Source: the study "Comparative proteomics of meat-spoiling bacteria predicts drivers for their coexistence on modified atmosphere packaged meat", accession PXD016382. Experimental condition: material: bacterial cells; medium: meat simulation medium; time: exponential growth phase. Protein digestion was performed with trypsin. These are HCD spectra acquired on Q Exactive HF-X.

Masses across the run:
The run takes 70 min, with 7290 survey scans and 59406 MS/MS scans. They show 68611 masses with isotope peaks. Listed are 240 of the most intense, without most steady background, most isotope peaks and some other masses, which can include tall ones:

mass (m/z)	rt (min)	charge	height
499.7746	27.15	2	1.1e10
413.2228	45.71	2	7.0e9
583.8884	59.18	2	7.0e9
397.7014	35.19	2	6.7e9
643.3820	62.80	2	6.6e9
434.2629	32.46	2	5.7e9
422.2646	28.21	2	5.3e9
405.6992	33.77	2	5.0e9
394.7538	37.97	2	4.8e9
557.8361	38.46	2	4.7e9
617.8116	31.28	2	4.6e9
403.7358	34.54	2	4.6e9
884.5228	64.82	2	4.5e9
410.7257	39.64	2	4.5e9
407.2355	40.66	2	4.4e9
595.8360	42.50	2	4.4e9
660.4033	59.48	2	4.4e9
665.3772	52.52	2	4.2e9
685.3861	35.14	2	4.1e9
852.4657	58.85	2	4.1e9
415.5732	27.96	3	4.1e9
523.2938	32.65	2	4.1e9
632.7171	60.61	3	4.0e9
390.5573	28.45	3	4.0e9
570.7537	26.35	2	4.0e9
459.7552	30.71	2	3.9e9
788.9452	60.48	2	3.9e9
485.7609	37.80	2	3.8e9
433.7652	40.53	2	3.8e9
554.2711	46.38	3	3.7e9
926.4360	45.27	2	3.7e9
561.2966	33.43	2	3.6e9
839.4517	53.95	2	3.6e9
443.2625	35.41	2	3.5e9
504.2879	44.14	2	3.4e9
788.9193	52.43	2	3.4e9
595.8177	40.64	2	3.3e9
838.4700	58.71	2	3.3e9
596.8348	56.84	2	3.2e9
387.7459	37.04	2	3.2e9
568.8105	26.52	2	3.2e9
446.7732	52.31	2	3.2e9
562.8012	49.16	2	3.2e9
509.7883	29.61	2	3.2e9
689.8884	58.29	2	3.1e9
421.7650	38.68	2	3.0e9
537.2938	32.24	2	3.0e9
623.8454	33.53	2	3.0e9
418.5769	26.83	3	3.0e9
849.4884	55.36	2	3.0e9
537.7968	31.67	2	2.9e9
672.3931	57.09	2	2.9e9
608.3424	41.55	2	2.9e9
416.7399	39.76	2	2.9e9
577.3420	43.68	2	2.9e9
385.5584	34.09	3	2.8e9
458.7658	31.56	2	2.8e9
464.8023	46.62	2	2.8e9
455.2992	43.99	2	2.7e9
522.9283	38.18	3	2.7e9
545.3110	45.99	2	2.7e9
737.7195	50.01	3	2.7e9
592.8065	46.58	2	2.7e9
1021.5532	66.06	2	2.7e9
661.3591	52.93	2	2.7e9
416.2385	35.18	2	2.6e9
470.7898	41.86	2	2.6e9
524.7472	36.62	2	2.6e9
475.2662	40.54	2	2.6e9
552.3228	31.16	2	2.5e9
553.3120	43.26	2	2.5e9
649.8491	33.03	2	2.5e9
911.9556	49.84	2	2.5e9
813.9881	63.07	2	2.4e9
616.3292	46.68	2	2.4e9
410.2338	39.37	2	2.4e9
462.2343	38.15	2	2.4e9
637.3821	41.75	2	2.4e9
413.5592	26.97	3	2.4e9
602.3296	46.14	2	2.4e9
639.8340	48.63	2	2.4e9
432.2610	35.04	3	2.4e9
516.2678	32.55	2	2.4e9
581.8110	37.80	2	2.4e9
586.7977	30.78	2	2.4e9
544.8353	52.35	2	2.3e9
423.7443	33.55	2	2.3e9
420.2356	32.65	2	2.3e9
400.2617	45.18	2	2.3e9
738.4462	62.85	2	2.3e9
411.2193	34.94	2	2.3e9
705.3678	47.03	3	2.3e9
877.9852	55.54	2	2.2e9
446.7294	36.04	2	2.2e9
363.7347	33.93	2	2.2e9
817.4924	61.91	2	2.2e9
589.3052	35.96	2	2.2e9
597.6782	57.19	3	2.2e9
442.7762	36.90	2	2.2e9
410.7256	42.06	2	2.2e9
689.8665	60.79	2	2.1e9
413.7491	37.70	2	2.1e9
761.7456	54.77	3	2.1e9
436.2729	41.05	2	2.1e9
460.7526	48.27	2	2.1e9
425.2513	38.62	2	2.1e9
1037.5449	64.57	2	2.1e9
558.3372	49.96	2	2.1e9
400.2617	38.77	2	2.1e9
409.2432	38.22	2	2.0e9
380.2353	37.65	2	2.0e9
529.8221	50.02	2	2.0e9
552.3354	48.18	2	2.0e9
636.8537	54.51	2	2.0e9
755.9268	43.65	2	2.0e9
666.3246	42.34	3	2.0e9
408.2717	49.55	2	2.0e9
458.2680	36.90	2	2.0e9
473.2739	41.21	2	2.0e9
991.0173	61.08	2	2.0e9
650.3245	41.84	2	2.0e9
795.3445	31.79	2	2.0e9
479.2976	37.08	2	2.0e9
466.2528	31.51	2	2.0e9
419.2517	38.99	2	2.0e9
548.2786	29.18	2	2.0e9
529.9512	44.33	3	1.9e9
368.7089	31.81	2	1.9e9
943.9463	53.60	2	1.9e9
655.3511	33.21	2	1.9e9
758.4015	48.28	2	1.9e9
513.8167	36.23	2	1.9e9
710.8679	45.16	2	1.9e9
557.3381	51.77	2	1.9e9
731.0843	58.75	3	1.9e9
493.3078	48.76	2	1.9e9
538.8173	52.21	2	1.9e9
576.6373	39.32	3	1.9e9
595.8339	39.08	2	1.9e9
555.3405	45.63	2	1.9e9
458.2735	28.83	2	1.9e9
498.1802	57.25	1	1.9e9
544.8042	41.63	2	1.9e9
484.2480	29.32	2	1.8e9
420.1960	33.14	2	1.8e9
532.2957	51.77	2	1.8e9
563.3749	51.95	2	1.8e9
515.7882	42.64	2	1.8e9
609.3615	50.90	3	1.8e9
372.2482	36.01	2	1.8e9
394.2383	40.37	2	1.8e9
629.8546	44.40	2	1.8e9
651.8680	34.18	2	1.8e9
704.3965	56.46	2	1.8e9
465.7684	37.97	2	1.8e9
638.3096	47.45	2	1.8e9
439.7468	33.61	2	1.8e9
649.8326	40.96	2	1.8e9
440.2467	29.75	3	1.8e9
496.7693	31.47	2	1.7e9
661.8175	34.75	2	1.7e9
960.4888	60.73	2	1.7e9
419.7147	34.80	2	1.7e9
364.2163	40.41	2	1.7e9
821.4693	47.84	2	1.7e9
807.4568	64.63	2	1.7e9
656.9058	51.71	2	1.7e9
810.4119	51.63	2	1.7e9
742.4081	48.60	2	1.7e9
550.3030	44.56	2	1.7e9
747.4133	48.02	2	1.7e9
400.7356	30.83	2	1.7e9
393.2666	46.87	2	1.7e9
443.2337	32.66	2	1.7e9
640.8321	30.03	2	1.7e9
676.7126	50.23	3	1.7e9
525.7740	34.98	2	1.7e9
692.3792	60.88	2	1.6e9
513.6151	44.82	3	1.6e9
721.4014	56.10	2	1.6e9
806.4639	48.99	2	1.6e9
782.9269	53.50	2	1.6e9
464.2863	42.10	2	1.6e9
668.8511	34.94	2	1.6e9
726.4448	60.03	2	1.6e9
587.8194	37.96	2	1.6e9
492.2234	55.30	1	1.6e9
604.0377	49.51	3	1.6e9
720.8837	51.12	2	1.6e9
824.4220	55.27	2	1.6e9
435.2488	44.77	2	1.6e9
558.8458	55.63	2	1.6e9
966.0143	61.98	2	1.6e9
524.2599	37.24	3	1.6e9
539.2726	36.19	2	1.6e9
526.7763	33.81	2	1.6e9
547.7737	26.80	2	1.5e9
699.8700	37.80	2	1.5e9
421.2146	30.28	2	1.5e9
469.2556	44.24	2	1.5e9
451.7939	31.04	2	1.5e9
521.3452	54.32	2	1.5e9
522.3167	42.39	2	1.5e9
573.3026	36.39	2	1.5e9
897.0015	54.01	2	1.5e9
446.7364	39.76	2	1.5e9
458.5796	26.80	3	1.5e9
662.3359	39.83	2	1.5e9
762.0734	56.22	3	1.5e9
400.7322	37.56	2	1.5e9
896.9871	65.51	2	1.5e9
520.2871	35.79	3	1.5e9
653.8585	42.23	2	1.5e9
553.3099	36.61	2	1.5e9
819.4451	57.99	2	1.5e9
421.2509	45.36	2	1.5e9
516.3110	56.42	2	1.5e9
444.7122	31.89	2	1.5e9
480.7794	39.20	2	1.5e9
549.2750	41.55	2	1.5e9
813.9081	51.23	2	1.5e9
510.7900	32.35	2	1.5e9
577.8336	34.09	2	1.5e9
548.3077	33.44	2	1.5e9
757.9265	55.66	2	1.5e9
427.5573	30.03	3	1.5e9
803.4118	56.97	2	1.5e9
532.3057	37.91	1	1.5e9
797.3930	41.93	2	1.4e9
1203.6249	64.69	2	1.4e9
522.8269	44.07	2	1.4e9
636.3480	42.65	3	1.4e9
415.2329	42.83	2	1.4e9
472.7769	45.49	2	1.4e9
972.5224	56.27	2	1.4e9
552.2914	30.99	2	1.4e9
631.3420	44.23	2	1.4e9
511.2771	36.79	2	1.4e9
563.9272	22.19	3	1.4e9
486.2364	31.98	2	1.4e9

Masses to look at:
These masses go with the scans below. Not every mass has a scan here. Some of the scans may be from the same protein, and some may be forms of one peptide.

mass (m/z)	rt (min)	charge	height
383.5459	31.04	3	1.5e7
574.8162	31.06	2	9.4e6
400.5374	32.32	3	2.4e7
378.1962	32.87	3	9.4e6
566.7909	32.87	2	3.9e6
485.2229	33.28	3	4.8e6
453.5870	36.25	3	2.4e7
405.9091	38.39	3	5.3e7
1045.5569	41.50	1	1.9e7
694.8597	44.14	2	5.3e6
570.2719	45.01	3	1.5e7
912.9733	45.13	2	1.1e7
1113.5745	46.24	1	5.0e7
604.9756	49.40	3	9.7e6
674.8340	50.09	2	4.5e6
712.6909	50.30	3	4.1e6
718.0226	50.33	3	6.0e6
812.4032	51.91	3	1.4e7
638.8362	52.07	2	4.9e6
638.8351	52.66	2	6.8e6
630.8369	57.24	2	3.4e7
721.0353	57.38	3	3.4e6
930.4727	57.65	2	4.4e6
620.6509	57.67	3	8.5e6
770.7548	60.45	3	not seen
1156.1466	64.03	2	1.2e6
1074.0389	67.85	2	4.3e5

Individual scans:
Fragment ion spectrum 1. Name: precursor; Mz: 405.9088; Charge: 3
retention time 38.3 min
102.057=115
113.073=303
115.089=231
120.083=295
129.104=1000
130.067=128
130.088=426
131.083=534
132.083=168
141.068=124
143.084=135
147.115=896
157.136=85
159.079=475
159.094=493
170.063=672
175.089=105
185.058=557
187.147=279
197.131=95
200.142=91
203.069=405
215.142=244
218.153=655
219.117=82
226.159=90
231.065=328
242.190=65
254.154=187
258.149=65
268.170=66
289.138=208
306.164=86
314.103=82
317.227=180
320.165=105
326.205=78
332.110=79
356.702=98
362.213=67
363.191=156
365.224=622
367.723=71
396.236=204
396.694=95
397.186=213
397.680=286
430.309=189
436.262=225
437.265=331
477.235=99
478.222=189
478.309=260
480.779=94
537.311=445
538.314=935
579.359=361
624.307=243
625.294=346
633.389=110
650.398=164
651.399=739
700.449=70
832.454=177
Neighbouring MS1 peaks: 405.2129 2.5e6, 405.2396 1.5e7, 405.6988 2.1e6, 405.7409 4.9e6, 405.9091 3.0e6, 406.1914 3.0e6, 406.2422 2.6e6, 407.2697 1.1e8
Labelled peaks: 147.115 (y1), 218.153 (y2), 480.779 (y9²⁺), 143.084 (b2), 129.104 (y1-H2O), 130.088 (y1-NH3), 200.142 (y2-H2O), 258.149 (y5-H2O²⁺), 115.089 (a2)
ID: AALLSNLTVDAK (prob. 65%)

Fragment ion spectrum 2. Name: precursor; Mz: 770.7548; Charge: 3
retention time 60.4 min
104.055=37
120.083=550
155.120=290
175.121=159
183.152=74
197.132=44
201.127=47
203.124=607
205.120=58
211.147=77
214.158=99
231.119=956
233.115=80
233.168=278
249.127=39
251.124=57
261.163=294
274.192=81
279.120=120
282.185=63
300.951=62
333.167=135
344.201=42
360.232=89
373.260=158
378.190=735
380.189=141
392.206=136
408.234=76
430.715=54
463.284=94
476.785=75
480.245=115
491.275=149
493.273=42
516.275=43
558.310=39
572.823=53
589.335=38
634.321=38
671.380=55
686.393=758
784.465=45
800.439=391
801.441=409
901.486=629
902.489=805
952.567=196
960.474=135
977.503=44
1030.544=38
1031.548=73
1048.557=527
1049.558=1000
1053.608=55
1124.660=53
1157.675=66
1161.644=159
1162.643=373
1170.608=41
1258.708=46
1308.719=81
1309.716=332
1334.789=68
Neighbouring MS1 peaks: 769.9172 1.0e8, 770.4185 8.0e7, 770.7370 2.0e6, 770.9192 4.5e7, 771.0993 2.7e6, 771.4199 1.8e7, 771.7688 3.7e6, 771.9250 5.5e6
Labelled peaks: 558.310 (y4), 671.380 (y5), 784.465 (y6), 952.567 (y8), 476.785 (y8²⁺), 1053.608 (y9), 1124.660 (y10), 1334.789 (y12), 197.132 (a2), 104.055 (imm(M)), 120.083 (imm(F))
ID: [Gln->pyro-Glu]-QIAAM[Oxidation]HPEVPLATPALLFYTK (prob. 90%)
Further peaks fit a co-eluting peptide: VMFLFTNPTDVVR, 2+, precursor 769.92. Ions: 175.121 (y1), 231.119 (b2), 274.192 (y2), 373.260 (y3), 378.190 (b3), 491.275 (b4), 589.335 (y5), 686.393 (y6), 800.439 (y7), 901.486 (y8), 1048.557 (y9), 1161.644 (y10)

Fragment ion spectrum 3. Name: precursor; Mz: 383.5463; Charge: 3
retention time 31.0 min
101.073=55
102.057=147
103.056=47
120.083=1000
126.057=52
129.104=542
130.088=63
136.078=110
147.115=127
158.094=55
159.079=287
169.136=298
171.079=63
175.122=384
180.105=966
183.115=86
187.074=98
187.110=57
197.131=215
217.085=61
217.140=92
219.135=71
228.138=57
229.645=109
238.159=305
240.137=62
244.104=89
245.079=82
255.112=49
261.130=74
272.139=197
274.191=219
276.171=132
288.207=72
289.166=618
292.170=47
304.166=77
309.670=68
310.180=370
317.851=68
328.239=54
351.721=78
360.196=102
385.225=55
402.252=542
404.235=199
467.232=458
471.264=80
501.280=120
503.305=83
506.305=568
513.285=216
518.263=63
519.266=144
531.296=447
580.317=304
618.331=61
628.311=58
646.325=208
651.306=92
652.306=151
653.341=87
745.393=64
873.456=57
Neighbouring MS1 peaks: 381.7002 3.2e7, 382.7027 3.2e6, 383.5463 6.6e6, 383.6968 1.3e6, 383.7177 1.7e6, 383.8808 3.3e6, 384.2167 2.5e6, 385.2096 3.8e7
Labelled peaks: 175.122 (y1), 289.166 (y2), 402.252 (y3), 531.296 (y4), 646.325 (y5), 745.393 (y6), 873.456 (y7), 501.280 (y8²⁺), 276.171 (b2), 404.235 (b3), 503.305 (b4), 618.331 (b5), 309.670 (b5²⁺), 158.094 (y1-NH3), 272.139 (y2-NH3), 385.225 (y3-NH3), 513.285 (y4-H2O), 628.311 (y5-H2O), 471.264 (internal KQVD), 101.073 (imm(Q)), 102.057 (imm(E)), 120.083 (imm(F))
ID: FKQVDELNR (prob. 99%)

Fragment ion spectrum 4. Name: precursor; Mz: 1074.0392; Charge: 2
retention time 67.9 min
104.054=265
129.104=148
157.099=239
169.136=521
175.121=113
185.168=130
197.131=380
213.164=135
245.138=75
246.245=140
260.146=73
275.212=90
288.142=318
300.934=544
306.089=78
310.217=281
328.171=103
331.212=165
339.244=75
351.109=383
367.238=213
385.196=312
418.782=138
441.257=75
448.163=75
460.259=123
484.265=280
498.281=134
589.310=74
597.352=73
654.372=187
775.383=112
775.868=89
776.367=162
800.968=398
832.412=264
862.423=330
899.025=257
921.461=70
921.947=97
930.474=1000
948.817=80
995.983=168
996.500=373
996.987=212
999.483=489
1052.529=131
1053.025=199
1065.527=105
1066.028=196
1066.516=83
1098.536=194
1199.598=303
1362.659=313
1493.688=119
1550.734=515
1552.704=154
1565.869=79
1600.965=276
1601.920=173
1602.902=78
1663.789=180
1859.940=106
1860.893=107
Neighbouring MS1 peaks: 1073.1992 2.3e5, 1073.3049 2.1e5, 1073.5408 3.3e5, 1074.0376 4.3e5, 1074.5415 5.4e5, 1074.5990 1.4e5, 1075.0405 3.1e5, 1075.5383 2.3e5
Labelled peaks: 175.121 (y1), 331.212 (y3), 460.259 (y4), 589.310 (y5), 775.383 (y6), 862.423 (y7), 999.483 (y8), 1098.536 (y9), 1199.598 (y10), 1362.659 (y11), 1493.688 (y12), 1550.734 (y13), 775.868 (y13²⁺), 832.412 (y14²⁺), 1859.940 (y16), 930.474 (y16²⁺), 995.983 (y17²⁺), 157.099 (b1), 288.142 (b2), 385.196 (b3), 484.265 (b4), 597.352 (b5), 654.372 (b6), 921.461 (y16-H2O²⁺), 921.947 (y16-NH3²⁺), 129.104 (a1), 260.146 (a2), 1065.527 (p-NH3²⁺), 169.136 (internal PV-CO), 185.168 (internal VL-CO), 197.131 (internal PV), 213.164 (internal VL), 310.217 (internal PVL), 367.238 (internal PVLG), 441.257 (internal MPVL), 498.281 (internal PVLGM), 104.054 (imm(M)), 776.367 (y13²⁺ M+1), 1066.028 (p-NH3²⁺ M+1)
ID: [Carbamyl]-LMPVLGMYTVHSWEEGVR (prob. 90%)

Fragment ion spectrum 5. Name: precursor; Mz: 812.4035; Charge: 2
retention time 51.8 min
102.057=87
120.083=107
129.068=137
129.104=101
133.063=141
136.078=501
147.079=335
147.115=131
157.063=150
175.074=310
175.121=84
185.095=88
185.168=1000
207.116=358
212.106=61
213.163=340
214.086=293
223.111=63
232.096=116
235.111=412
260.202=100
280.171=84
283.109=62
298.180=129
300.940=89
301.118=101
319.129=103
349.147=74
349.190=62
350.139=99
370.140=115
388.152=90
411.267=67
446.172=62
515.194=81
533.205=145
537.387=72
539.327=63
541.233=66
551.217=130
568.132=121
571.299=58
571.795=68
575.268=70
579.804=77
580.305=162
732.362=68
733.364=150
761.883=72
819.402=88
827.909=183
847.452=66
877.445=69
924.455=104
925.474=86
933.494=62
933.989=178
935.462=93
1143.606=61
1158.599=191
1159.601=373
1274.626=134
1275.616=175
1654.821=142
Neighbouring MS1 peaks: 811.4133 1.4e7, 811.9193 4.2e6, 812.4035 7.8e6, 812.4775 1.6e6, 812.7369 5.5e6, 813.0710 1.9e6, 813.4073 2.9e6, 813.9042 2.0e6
Labelled peaks: no ion series assigned
ID: unassigned

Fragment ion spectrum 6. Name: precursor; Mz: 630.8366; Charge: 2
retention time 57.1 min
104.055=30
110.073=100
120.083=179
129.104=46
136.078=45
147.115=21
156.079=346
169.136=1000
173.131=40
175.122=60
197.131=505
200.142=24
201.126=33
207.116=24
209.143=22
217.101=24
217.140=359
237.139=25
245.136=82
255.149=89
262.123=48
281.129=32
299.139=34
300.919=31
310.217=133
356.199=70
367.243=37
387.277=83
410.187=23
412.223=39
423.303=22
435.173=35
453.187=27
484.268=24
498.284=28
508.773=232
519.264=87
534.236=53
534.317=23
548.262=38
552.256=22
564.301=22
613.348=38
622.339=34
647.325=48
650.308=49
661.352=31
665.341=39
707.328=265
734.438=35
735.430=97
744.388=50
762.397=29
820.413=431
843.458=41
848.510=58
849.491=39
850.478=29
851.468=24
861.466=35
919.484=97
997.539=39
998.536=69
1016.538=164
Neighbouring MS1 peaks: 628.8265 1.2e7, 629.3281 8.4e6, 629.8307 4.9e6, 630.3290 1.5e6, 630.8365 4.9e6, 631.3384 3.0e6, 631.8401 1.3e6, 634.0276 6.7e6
Labelled peaks: 156.079 (y1), 255.149 (y2), 356.199 (y3), 519.264 (y4), 650.308 (y5), 707.328 (y6), 820.413 (y7), 919.484 (y8), 1016.538 (y9), 508.773 (y9²⁺), 245.136 (b2), 237.139 (y2-H2O), 998.536 (y9-H2O), 217.140 (a2), 169.136 (internal PV-CO), 173.131 (internal TV-CO), 197.131 (internal PV), 201.126 (internal TV), 310.217 (internal PVL), 367.243 (internal PVLG), 453.187 (internal GMYT), 498.284 (internal PVLGM), 661.352 (internal PVLGMY), 104.055 (imm(M)), 110.073 (imm(H)), 136.078 (imm(Y))
ID: LMPVLGMYTVH (prob. 99%)

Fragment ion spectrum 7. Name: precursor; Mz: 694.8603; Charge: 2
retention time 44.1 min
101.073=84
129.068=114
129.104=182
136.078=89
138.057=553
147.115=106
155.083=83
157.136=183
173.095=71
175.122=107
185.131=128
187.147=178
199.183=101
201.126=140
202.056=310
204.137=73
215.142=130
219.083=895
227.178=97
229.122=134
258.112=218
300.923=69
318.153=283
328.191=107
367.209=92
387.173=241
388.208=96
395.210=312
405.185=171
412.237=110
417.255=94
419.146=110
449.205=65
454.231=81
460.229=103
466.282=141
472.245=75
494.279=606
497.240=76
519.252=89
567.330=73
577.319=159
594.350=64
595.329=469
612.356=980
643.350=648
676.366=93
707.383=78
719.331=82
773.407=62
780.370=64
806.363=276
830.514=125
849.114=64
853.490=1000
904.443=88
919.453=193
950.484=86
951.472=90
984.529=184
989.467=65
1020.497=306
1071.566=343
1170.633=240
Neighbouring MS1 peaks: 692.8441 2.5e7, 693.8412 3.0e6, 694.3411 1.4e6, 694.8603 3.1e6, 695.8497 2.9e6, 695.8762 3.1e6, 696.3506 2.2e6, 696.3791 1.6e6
Labelled peaks: 147.115 (y1), 417.255 (y4), 643.350 (y6), 853.490 (y8), 984.529 (y9), 1071.566 (y10), 1170.633 (y11), 219.083 (b2), 318.153 (b3), 405.185 (b4), 129.104 (y1-H2O), 155.083 (b2-CH4SO), 387.173 (b4-H2O), 497.240 (internal PEGNV)
ID: AM[Oxidation]VSMPLPEGNVK (prob. 99%)

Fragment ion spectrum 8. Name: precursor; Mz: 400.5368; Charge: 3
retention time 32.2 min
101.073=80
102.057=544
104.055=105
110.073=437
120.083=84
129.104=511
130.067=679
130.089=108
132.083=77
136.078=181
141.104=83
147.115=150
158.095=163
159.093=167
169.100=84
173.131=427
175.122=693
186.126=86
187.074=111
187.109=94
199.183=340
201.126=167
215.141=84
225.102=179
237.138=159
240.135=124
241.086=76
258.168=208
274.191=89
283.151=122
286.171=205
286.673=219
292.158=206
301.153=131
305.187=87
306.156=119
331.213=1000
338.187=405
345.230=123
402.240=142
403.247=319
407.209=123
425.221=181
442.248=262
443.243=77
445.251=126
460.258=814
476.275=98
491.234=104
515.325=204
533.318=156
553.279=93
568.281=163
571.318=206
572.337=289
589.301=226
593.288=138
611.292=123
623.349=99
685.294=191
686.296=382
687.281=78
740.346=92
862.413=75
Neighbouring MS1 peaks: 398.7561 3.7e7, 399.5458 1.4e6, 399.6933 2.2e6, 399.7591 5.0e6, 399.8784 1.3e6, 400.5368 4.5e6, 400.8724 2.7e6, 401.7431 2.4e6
Against scan 4, this peptide measures about 947.48 Da lighter. Recurring here: scan 4's y1, y3, y4, y5 and y7.
Labelled peaks: 175.122 (y1), 274.191 (y2), 331.213 (y3), 460.258 (y4), 589.301 (y5), 862.413 (y7), 201.126 (b2), 338.187 (b3), 425.221 (b4), 306.156 (b5²⁺), 740.346 (b6), 158.095 (y1-NH3), 442.248 (y4-H2O), 491.234 (y8-H2O²⁺), 407.209 (b4-H2O), 593.288 (b5-H2O), 173.131 (a2), 187.074 (internal EG), 225.102 (internal HS), 237.138 (internal VH), 102.057 (imm(E)), 110.073 (imm(H)), 159.093 (imm(W))
ID: TVHSWEEGVR (prob. 99%)

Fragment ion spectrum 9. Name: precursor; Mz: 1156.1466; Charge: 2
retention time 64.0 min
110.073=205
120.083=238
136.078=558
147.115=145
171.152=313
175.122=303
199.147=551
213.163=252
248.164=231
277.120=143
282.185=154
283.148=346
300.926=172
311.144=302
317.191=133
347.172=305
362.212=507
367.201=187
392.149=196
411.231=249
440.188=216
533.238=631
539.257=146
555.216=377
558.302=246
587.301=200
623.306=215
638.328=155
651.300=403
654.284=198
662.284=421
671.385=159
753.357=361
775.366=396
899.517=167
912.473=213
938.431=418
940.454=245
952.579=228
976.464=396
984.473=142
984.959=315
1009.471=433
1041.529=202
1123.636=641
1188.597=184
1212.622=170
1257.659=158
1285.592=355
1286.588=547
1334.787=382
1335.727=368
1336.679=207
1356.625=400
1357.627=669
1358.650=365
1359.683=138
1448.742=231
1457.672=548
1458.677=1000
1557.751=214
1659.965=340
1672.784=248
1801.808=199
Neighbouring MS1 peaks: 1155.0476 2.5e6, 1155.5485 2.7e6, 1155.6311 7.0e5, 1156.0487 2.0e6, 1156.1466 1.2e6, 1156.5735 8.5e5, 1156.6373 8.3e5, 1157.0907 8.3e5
Against scan 2, this peptide measures about 1.04 Da heavier. The peaks in common include scan 2's y4, y5 and y12.
Labelled peaks: 147.115 (y1), 248.164 (y2), 411.231 (y3), 558.302 (y4), 671.385 (y5), 1334.787 (y12), 1659.965 (y15), 367.201 (b4-NH3), 110.073 (imm(H)), 120.083 (imm(F)), 136.078 (imm(Y))
ID: QIAAMHPEVPLATPALLFYTK (prob. 90%)
Further peaks fit a co-eluting peptide: VVYFEDVTAEFAYLEGEGDR, 2+, precursor 1155.04. Ions: 175.122 (y1), 199.147 (b2), 347.172 (y3), 362.212 (b3), 533.238 (y5), 638.328 (b5), 662.284 (y6), 753.357 (b6), 775.366 (y7), 938.431 (y8), 1009.471 (y9), 1285.592 (y11), 1356.625 (y12), 1457.672 (y13)

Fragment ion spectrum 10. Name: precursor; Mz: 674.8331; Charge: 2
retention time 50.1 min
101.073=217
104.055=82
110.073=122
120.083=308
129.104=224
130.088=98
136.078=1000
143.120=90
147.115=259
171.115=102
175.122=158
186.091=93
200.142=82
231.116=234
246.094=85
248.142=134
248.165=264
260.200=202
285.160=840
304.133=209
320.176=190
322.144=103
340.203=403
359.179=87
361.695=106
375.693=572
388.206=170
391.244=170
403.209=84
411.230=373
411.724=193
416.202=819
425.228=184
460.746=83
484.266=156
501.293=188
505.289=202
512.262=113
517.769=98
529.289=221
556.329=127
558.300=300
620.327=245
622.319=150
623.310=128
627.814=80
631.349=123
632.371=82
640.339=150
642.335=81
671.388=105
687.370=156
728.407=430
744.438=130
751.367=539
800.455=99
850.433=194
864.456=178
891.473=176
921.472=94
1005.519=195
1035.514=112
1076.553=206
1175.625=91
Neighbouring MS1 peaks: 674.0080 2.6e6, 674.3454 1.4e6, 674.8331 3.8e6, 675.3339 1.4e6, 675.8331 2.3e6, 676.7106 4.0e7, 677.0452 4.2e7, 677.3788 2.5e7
Labelled peaks: 175.122 (y1), 620.327 (y6), 751.367 (y7), 864.456 (y8), 322.144 (b3), 556.329 (y6-CH4SO), 687.370 (y7-CH4SO), 800.455 (y8-CH4SO), 304.133 (b3-H2O), 104.055 (imm(M)), 136.078 (imm(Y))
ID: ASYYLMGAM[Oxidation]LGR (prob. 90%)

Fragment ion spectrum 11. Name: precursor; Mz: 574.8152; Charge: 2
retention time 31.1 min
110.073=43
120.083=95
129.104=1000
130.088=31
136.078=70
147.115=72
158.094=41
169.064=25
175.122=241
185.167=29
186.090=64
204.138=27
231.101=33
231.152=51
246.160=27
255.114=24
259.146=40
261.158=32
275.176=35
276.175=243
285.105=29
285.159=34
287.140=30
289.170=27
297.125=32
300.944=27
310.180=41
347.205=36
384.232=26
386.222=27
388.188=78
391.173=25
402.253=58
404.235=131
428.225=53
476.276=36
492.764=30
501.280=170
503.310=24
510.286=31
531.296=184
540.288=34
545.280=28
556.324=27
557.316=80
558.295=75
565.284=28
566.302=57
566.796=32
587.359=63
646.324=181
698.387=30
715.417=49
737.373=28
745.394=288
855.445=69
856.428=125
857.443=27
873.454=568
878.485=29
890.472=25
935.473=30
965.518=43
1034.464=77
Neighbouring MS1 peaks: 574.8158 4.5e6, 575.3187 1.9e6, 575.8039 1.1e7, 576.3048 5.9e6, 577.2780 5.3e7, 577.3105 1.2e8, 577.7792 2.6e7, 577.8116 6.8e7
Same neutral mass as scan 3, at another charge and at about the same time. Shared peaks include that scan's y1, y2, y3, y4, y5, y6, y7 and y8²⁺.
Labelled peaks: 175.122 (y1), 289.170 (y2), 402.253 (y3), 531.296 (y4), 646.324 (y5), 745.394 (y6), 873.454 (y7), 501.280 (y8²⁺), 276.175 (b2), 404.235 (b3), 503.310 (b4), 158.094 (y1-NH3), 855.445 (y7-H2O), 856.428 (y7-NH3), 428.225 (y7-H2O²⁺), 492.764 (y8-NH3²⁺), 259.146 (b2-NH3), 386.222 (b3-H2O), 566.302 (p-NH3²⁺), 120.083 (imm(F))
ID: FKQVDELNR (prob. 99%)
Further peaks fit a co-eluting peptide: ANSYQALQAGK, 2+, precursor 575.80. Ions: 147.115 (y1), 186.090 (b2), 204.138 (y2), 275.176 (y3), 587.359 (y6), 715.417 (y7), 878.485 (y8), 965.518 (y9)

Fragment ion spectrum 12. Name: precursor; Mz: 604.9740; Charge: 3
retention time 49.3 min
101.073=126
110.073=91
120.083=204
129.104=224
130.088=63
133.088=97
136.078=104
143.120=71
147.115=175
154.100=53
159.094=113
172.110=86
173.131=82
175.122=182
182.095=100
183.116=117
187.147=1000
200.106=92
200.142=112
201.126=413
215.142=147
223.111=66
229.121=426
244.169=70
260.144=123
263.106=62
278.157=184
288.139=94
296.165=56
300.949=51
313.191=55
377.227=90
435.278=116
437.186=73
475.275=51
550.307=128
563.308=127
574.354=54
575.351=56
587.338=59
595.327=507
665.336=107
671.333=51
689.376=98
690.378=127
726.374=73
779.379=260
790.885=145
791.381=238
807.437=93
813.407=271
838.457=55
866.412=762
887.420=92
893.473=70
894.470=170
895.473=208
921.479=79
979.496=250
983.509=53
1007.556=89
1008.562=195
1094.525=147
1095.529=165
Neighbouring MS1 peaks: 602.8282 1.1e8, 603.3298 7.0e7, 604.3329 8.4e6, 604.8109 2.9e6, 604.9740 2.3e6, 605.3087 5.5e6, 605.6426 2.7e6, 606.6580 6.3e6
Labelled peaks: 147.115 (y1), 278.157 (y2), 377.227 (y3), 563.308 (y4), 726.374 (y5), 813.407 (y6), 983.509 (y8), 671.333 (y11²⁺), 215.142 (b2), 887.420 (b8), 129.104 (y1-H2O), 130.088 (y1-NH3), 260.144 (y2-H2O), 790.885 (y13-H2O²⁺), 791.381 (y13-NH3²⁺), 187.147 (a2), 437.186 (internal SYW), 101.073 (imm(Q)), 136.078 (imm(Y)), 159.094 (imm(W))
ID: TIQEKDDGISYWVMK (prob. 99%)
Further peaks fit a co-eluting peptide: LDISNDDFIR, 2+, precursor 604.31. Ions: 175.122 (y1), 229.121 (b2), 435.278 (y3), 550.307 (y4), 665.336 (y5), 779.379 (y6), 866.412 (y7), 979.496 (y8), 1094.525 (y9)

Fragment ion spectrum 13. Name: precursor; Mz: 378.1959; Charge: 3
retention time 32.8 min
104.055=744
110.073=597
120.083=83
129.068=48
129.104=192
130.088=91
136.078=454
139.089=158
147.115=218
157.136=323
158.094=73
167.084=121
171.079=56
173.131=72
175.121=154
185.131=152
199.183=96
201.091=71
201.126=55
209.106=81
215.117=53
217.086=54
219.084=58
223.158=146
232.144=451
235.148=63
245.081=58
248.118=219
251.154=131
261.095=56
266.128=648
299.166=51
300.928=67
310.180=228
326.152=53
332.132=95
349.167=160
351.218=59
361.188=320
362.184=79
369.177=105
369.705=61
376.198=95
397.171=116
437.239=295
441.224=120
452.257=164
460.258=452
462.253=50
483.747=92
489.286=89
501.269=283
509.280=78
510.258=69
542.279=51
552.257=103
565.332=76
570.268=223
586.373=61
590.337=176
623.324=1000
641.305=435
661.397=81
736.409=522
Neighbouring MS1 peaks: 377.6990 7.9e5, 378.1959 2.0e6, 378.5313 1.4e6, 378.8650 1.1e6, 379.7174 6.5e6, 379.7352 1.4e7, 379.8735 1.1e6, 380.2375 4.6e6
Labelled peaks: 175.121 (y1), 232.144 (y2), 361.188 (y3), 460.258 (y4), 623.324 (y5), 736.409 (y6), 437.239 (y7²⁺), 501.269 (y9²⁺), 397.171 (b4), 510.258 (b5), 158.094 (y1-NH3), 215.117 (y2-NH3), 369.177 (a4), 129.068 (internal GA), 209.106 (internal AH), 223.158 (internal HI-CO), 251.154 (internal HI), 266.128 (internal GAH), 104.055 (imm(M)), 110.073 (imm(H)), 136.078 (imm(Y))
ID: MGAHIYVEGR (prob. 99%)

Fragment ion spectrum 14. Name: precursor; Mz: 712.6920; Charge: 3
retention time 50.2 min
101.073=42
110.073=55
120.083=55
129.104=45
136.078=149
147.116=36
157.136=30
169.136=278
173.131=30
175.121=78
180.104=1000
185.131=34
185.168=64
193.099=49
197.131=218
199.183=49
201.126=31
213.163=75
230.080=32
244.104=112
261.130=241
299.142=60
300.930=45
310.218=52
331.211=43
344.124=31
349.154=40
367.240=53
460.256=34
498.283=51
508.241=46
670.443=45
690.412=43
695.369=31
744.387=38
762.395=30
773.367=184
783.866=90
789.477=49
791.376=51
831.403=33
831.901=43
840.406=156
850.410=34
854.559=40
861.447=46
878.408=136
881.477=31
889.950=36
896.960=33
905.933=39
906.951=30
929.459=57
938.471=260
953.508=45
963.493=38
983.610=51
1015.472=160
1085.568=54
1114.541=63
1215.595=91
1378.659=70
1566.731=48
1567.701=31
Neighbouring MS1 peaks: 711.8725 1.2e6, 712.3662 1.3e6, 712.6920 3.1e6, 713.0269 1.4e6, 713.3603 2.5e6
Against scan 4, the neutral mass is about 11.01 Da lighter. Recurring here: scan 4's y1, y3 and y4.
Labelled peaks: 175.121 (y1), 331.211 (y3), 460.256 (y4), 791.376 (y6), 878.408 (y7), 1015.472 (y8), 508.241 (y8²⁺), 1114.541 (y9), 1215.595 (y10), 1378.659 (y11), 1566.731 (y13), 783.866 (y13²⁺), 840.406 (y14²⁺), 889.950 (y15²⁺), 938.471 (y16²⁺), 261.130 (b2), 773.367 (y6-H2O), 831.403 (y14-H2O²⁺), 831.901 (y14-NH3²⁺), 929.459 (y16-H2O²⁺), 197.131 (b2-CH4SO), 310.218 (internal PVL), 367.240 (internal PVLG), 498.283 (internal PVLGM), 110.073 (imm(H)), 136.078 (imm(Y))
ID: LM[Oxidation]PVLGMYTVHSW[Oxidation]EEGVR (prob. 75%)

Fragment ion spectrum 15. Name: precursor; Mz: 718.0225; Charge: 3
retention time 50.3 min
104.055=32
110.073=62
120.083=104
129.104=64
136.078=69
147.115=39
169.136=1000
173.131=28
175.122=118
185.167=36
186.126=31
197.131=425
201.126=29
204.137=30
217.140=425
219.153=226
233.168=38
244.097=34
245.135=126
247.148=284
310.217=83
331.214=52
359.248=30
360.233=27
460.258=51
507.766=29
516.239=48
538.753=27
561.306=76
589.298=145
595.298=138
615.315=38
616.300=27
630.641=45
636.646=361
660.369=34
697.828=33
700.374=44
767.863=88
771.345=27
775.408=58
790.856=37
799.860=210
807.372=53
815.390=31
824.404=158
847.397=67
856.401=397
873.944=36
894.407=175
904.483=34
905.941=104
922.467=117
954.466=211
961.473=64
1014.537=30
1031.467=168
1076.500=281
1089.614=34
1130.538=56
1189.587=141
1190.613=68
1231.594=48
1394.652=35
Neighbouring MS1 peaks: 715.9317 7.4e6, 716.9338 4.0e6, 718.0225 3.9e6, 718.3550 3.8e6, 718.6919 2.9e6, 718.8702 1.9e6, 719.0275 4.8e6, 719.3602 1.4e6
Against scan 4, this peptide measures about 4.98 Da heavier. Recurring here: scan 4's y1, y3, y4 and y5.
Labelled peaks: 175.122 (y1), 331.214 (y3), 460.258 (y4), 589.298 (y5), 807.372 (y6), 894.407 (y7), 1031.467 (y8), 516.239 (y8²⁺), 1130.538 (y9), 1231.594 (y10), 616.300 (y10²⁺), 1394.652 (y11), 697.828 (y11²⁺), 771.345 (y12²⁺), 799.860 (y13²⁺), 856.401 (y14²⁺), 905.941 (y15²⁺), 954.466 (y16²⁺), 636.646 (y16³⁺), 245.135 (b2), 767.863 (y13-CH4SO²⁺), 790.856 (y13-H2O²⁺), 824.404 (y14-CH4SO²⁺), 847.397 (y14-H2O²⁺), 873.944 (y15-CH4SO²⁺), 922.467 (y16-CH4SO²⁺), 217.140 (a2), 310.217 (internal PVL), 104.055 (imm(M)), 110.073 (imm(H)), 136.078 (imm(Y))
ID: LMPVLGM[Oxidation]YTVHSW[Dioxidation]EEGVR (prob. 90%)

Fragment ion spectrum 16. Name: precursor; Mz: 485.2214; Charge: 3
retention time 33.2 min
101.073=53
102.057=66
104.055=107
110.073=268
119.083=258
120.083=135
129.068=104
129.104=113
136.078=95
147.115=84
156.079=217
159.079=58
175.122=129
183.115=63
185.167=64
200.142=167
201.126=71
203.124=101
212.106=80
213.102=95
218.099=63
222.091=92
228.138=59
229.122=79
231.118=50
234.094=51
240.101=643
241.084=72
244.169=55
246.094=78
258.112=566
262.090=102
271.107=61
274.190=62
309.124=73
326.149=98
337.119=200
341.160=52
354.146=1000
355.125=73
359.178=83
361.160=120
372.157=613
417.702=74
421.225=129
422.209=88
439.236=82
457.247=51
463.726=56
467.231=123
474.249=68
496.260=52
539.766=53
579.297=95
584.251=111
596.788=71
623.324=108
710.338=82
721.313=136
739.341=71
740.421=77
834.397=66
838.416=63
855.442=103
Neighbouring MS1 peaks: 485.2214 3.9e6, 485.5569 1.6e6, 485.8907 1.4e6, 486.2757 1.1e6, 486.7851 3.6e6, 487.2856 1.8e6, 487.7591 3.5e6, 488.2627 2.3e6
Labelled peaks: 156.079 (y1), 213.102 (y2), 341.160 (y4), 584.251 (y6), 721.313 (y7), 361.160 (y7²⁺), 834.397 (y8), 417.702 (y8²⁺), 474.249 (y9²⁺), 539.766 (y10²⁺), 596.788 (y11²⁺), 262.090 (b2), 234.094 (a2), 102.057 (imm(E)), 104.055 (imm(M)), 110.073 (imm(H))
ID: TC[Carbamidomethyl]NMLLHNEGAGH (prob. 99%)

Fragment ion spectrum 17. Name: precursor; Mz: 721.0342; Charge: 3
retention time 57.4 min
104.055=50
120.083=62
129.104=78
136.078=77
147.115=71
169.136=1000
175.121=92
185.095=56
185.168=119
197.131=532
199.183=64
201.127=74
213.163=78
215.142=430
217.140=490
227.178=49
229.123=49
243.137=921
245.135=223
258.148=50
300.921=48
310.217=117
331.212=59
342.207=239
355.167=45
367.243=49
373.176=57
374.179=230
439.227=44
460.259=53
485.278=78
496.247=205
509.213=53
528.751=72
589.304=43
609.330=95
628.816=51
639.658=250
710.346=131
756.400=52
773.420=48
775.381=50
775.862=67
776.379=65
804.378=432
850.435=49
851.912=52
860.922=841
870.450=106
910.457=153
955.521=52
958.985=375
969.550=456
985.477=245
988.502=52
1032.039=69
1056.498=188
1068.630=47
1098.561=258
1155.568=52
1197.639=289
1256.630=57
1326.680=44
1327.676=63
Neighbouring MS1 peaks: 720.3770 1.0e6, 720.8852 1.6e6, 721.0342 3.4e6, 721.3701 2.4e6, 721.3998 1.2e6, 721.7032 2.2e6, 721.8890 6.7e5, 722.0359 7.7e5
Relative to scan 4, the neutral mass is about 14.02 Da heavier. The peaks in common include scan 4's y1, y3, y4, y5 and y6.
Labelled peaks: 175.121 (y1), 331.212 (y3), 460.259 (y4), 589.304 (y5), 775.381 (y6), 1056.498 (y8), 528.751 (y8²⁺), 1155.568 (y9), 1256.630 (y10), 628.816 (y10²⁺), 710.346 (y11²⁺), 775.862 (y12²⁺), 804.378 (y13²⁺), 860.922 (y14²⁺), 910.457 (y15²⁺), 958.985 (y16²⁺), 639.658 (y16³⁺), 245.135 (b2), 851.912 (y14-H2O²⁺), 988.502 (b9-H2O), 217.140 (a2), 310.217 (internal PVL), 104.055 (imm(M)), 136.078 (imm(Y))
ID: LMPVLGMYTVH[Carbamidomethyl]SWEEGVR (prob. 75%)

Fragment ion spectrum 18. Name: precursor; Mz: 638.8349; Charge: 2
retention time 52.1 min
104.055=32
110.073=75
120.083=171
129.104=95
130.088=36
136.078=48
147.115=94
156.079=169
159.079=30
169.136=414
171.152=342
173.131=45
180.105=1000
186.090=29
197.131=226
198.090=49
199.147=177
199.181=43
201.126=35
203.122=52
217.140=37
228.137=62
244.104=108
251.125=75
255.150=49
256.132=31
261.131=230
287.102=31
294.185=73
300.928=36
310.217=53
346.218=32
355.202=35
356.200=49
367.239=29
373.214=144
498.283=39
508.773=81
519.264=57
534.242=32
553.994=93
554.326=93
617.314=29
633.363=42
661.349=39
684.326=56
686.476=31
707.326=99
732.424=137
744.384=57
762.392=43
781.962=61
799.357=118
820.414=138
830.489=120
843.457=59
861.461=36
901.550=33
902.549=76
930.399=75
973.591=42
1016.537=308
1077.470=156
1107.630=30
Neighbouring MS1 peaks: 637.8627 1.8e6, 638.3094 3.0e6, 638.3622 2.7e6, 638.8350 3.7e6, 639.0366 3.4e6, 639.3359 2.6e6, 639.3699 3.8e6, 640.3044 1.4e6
Relative to scan 6, the neutral mass is about 16.00 Da heavier. The peaks in common include that scan's y1, y2, y3, y4, y6, y7, y9 and y9²⁺. Shifted by that mass: that scan's b2 to 261.131.
Labelled peaks: 156.079 (y1), 255.150 (y2), 356.200 (y3), 519.264 (y4), 707.326 (y6), 820.414 (y7), 1016.537 (y9), 508.773 (y9²⁺), 261.131 (b2), 197.131 (b2-CH4SO), 294.185 (b3-CH4SO), 310.217 (internal PVL), 367.239 (internal PVLG), 498.283 (internal PVLGM), 661.349 (internal PVLGMY), 104.055 (imm(M)), 110.073 (imm(H)), 136.078 (imm(Y))
ID: LM[Oxidation]PVLGMYTVH (prob. 99%)

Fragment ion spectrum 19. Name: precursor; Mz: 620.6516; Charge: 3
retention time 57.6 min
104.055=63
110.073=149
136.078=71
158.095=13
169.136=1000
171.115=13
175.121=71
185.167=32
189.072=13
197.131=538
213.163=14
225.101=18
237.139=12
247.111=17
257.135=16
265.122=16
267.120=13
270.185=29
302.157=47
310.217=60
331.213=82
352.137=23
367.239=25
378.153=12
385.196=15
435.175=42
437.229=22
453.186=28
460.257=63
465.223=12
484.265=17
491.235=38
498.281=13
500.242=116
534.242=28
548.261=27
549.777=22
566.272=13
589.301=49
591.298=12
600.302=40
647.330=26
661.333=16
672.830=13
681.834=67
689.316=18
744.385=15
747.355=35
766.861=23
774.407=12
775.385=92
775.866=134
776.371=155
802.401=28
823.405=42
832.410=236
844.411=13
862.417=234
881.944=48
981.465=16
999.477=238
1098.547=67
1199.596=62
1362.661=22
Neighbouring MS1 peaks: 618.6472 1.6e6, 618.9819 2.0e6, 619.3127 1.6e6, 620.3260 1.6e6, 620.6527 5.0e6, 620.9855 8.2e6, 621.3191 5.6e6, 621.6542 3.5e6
Against scan 8, the neutral mass is about 660.34 Da heavier. Shared peaks include that scan's y1, y3, y4, y5 and y7.
Labelled peaks: 175.121 (y1), 331.213 (y3), 460.257 (y4), 589.301 (y5), 775.385 (y6), 862.417 (y7), 999.477 (y8), 500.242 (y8²⁺), 1098.547 (y9), 549.777 (y9²⁺), 1199.596 (y10), 600.302 (y10²⁺), 1362.661 (y11), 681.834 (y11²⁺), 747.355 (y12²⁺), 775.866 (y13²⁺), 832.410 (y14²⁺), 881.944 (y15²⁺), 197.131 (b2), 310.217 (b3), 367.239 (b4), 498.281 (b5), 158.095 (y1-NH3), 844.411 (y7-H2O), 981.465 (y8-H2O), 491.235 (y8-H2O²⁺), 591.298 (y10-H2O²⁺), 672.830 (y11-H2O²⁺), 766.861 (y13-H2O²⁺), 823.405 (y14-H2O²⁺), 744.385 (b7-H2O), 169.136 (a2), 171.115 (internal LG), 185.167 (internal VL-CO), 189.072 (internal GM), 213.163 (internal VL), 225.101 (internal HS), 237.139 (internal VH), 247.111 (internal YT-H2O), 265.122 (internal YT), 270.185 (internal VLG), 302.157 (internal LGM), 352.137 (internal GMY), 453.186 (internal GMYT), 465.223 (internal LGMY), 104.055 (imm(M)), 110.073 (imm(H)), 136.078 (imm(Y)), 776.371 (y13²⁺ M+1)
ID: PVLGMYTVHSWEEGVR (prob. 99%)

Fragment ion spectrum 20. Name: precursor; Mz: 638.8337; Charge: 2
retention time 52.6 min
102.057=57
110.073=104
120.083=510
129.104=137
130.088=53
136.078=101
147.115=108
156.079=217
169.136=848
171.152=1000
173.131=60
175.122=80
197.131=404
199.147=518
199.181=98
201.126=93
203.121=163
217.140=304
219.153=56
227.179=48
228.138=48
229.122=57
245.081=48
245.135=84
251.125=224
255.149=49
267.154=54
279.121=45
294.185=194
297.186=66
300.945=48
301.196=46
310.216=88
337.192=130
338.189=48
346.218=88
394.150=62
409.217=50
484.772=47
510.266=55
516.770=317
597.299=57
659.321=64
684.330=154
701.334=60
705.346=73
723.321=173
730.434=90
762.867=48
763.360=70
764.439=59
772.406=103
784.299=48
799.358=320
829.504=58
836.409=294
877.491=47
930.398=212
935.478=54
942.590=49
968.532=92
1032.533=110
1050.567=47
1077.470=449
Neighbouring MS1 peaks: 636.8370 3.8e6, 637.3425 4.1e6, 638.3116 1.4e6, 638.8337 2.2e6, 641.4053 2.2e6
Compared with scan 6, the neutral mass is about 15.99 Da heavier. Recurring here: that scan's b2, y1 and y2. Moved by the same mass, divided by the ion's charge: that scan's y6 to 723.321, y7 to 836.409, y8 to 935.478, y9 to 1032.533, y9²⁺ to 516.770.
Labelled peaks: 156.079 (y1), 255.149 (y2), 723.321 (y6), 836.409 (y7), 935.478 (y8), 1032.533 (y9), 516.770 (y9²⁺), 245.135 (b2), 338.189 (y3-H2O), 659.321 (y6-CH4SO), 772.406 (y7-CH4SO), 968.532 (y9-CH4SO), 484.772 (y9-CH4SO²⁺), 217.140 (a2), 110.073 (imm(H)), 136.078 (imm(Y))
ID: LMPVLGM[Oxidation]YTVH (prob. 99%)

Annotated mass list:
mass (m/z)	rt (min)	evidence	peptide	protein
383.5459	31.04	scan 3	FKQVDELNR	murAB
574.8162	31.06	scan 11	FKQVDELNR	murAB
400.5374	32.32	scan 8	TVHSWEEGVR	Acetaldehyde dehydrogenase (A0A1D2LUF8)
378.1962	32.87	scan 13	MGAHIYVEGR	murAB
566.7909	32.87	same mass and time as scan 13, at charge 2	MGAHIYVEGR	murAB
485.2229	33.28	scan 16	TC[Carbamidomethyl]NMLLHNEGAGH	Acetaldehyde dehydrogenase (A0A1D2LUF8)
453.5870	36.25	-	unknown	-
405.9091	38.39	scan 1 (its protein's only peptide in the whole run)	AALLSNLTVDAK (uncertain)	Cell surface protein (A0A2R8A365), if the peptide is right (rests on one peptide)
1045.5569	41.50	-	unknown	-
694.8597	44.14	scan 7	AM[Oxidation]VSMPLPEGNVK	murAB
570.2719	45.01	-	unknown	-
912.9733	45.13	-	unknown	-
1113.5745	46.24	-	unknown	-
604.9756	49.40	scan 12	TIQEKDDGISYWVMK	N-acetyltransferase (A0A291KI78)
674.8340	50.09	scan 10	ASYYLMGAM[Oxidation]LGR	murAB
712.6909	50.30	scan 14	LM[Oxidation]PVLGMYTVHSW[Oxidation]EEGVR (uncertain)	Acetaldehyde dehydrogenase (A0A1D2LUF8), if the peptide is right
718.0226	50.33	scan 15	LMPVLGM[Oxidation]YTVHSW[Dioxidation]EEGVR	Acetaldehyde dehydrogenase (A0A1D2LUF8)
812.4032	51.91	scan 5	unknown	-
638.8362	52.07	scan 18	LM[Oxidation]PVLGMYTVH	Acetaldehyde dehydrogenase (A0A1D2LUF8)
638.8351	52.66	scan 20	LMPVLGM[Oxidation]YTVH	Acetaldehyde dehydrogenase (A0A1D2LUF8)
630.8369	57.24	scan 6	LMPVLGMYTVH	Acetaldehyde dehydrogenase (A0A1D2LUF8)
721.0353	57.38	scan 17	LMPVLGMYTVH[Carbamidomethyl]SWEEGVR (uncertain)	Acetaldehyde dehydrogenase (A0A1D2LUF8), if the peptide is right
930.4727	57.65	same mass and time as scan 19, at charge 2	PVLGMYTVHSWEEGVR	Acetaldehyde dehydrogenase (A0A1D2LUF8)
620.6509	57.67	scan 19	PVLGMYTVHSWEEGVR	Acetaldehyde dehydrogenase (A0A1D2LUF8)
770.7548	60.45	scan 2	[Gln->pyro-Glu]-QIAAM[Oxidation]HPEVPLATPALLFYTK	Glyoxalase/bleomycin resistance/extradiol dioxygenase family protein (A0A1D2LUW3)
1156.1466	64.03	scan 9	QIAAMHPEVPLATPALLFYTK	Glyoxalase/bleomycin resistance/extradiol dioxygenase family protein (A0A1D2LUW3)
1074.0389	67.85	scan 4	[Carbamyl]-LMPVLGMYTVHSWEEGVR	Acetaldehyde dehydrogenase (A0A1D2LUF8)

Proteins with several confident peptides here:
- Scans 3, 7, 10, 11 and 13: 4 peptides of UDP-N-acetylglucosamine 1-carboxyvinyltransferase (murAB, A0A1D2LBL5). These scans cover residues 80-92, 96-107 and 335-353 of its 422 residues.
- Scans 4, 6, 8, 15, 16, 18, 19 and 20: 5 peptides of Acetaldehyde dehydrogenase (BTBSAS_20015, A0A1D2LUF8). These scans cover residues 340-370 of its 446 residues. Scans 14 and 17 may belong here too.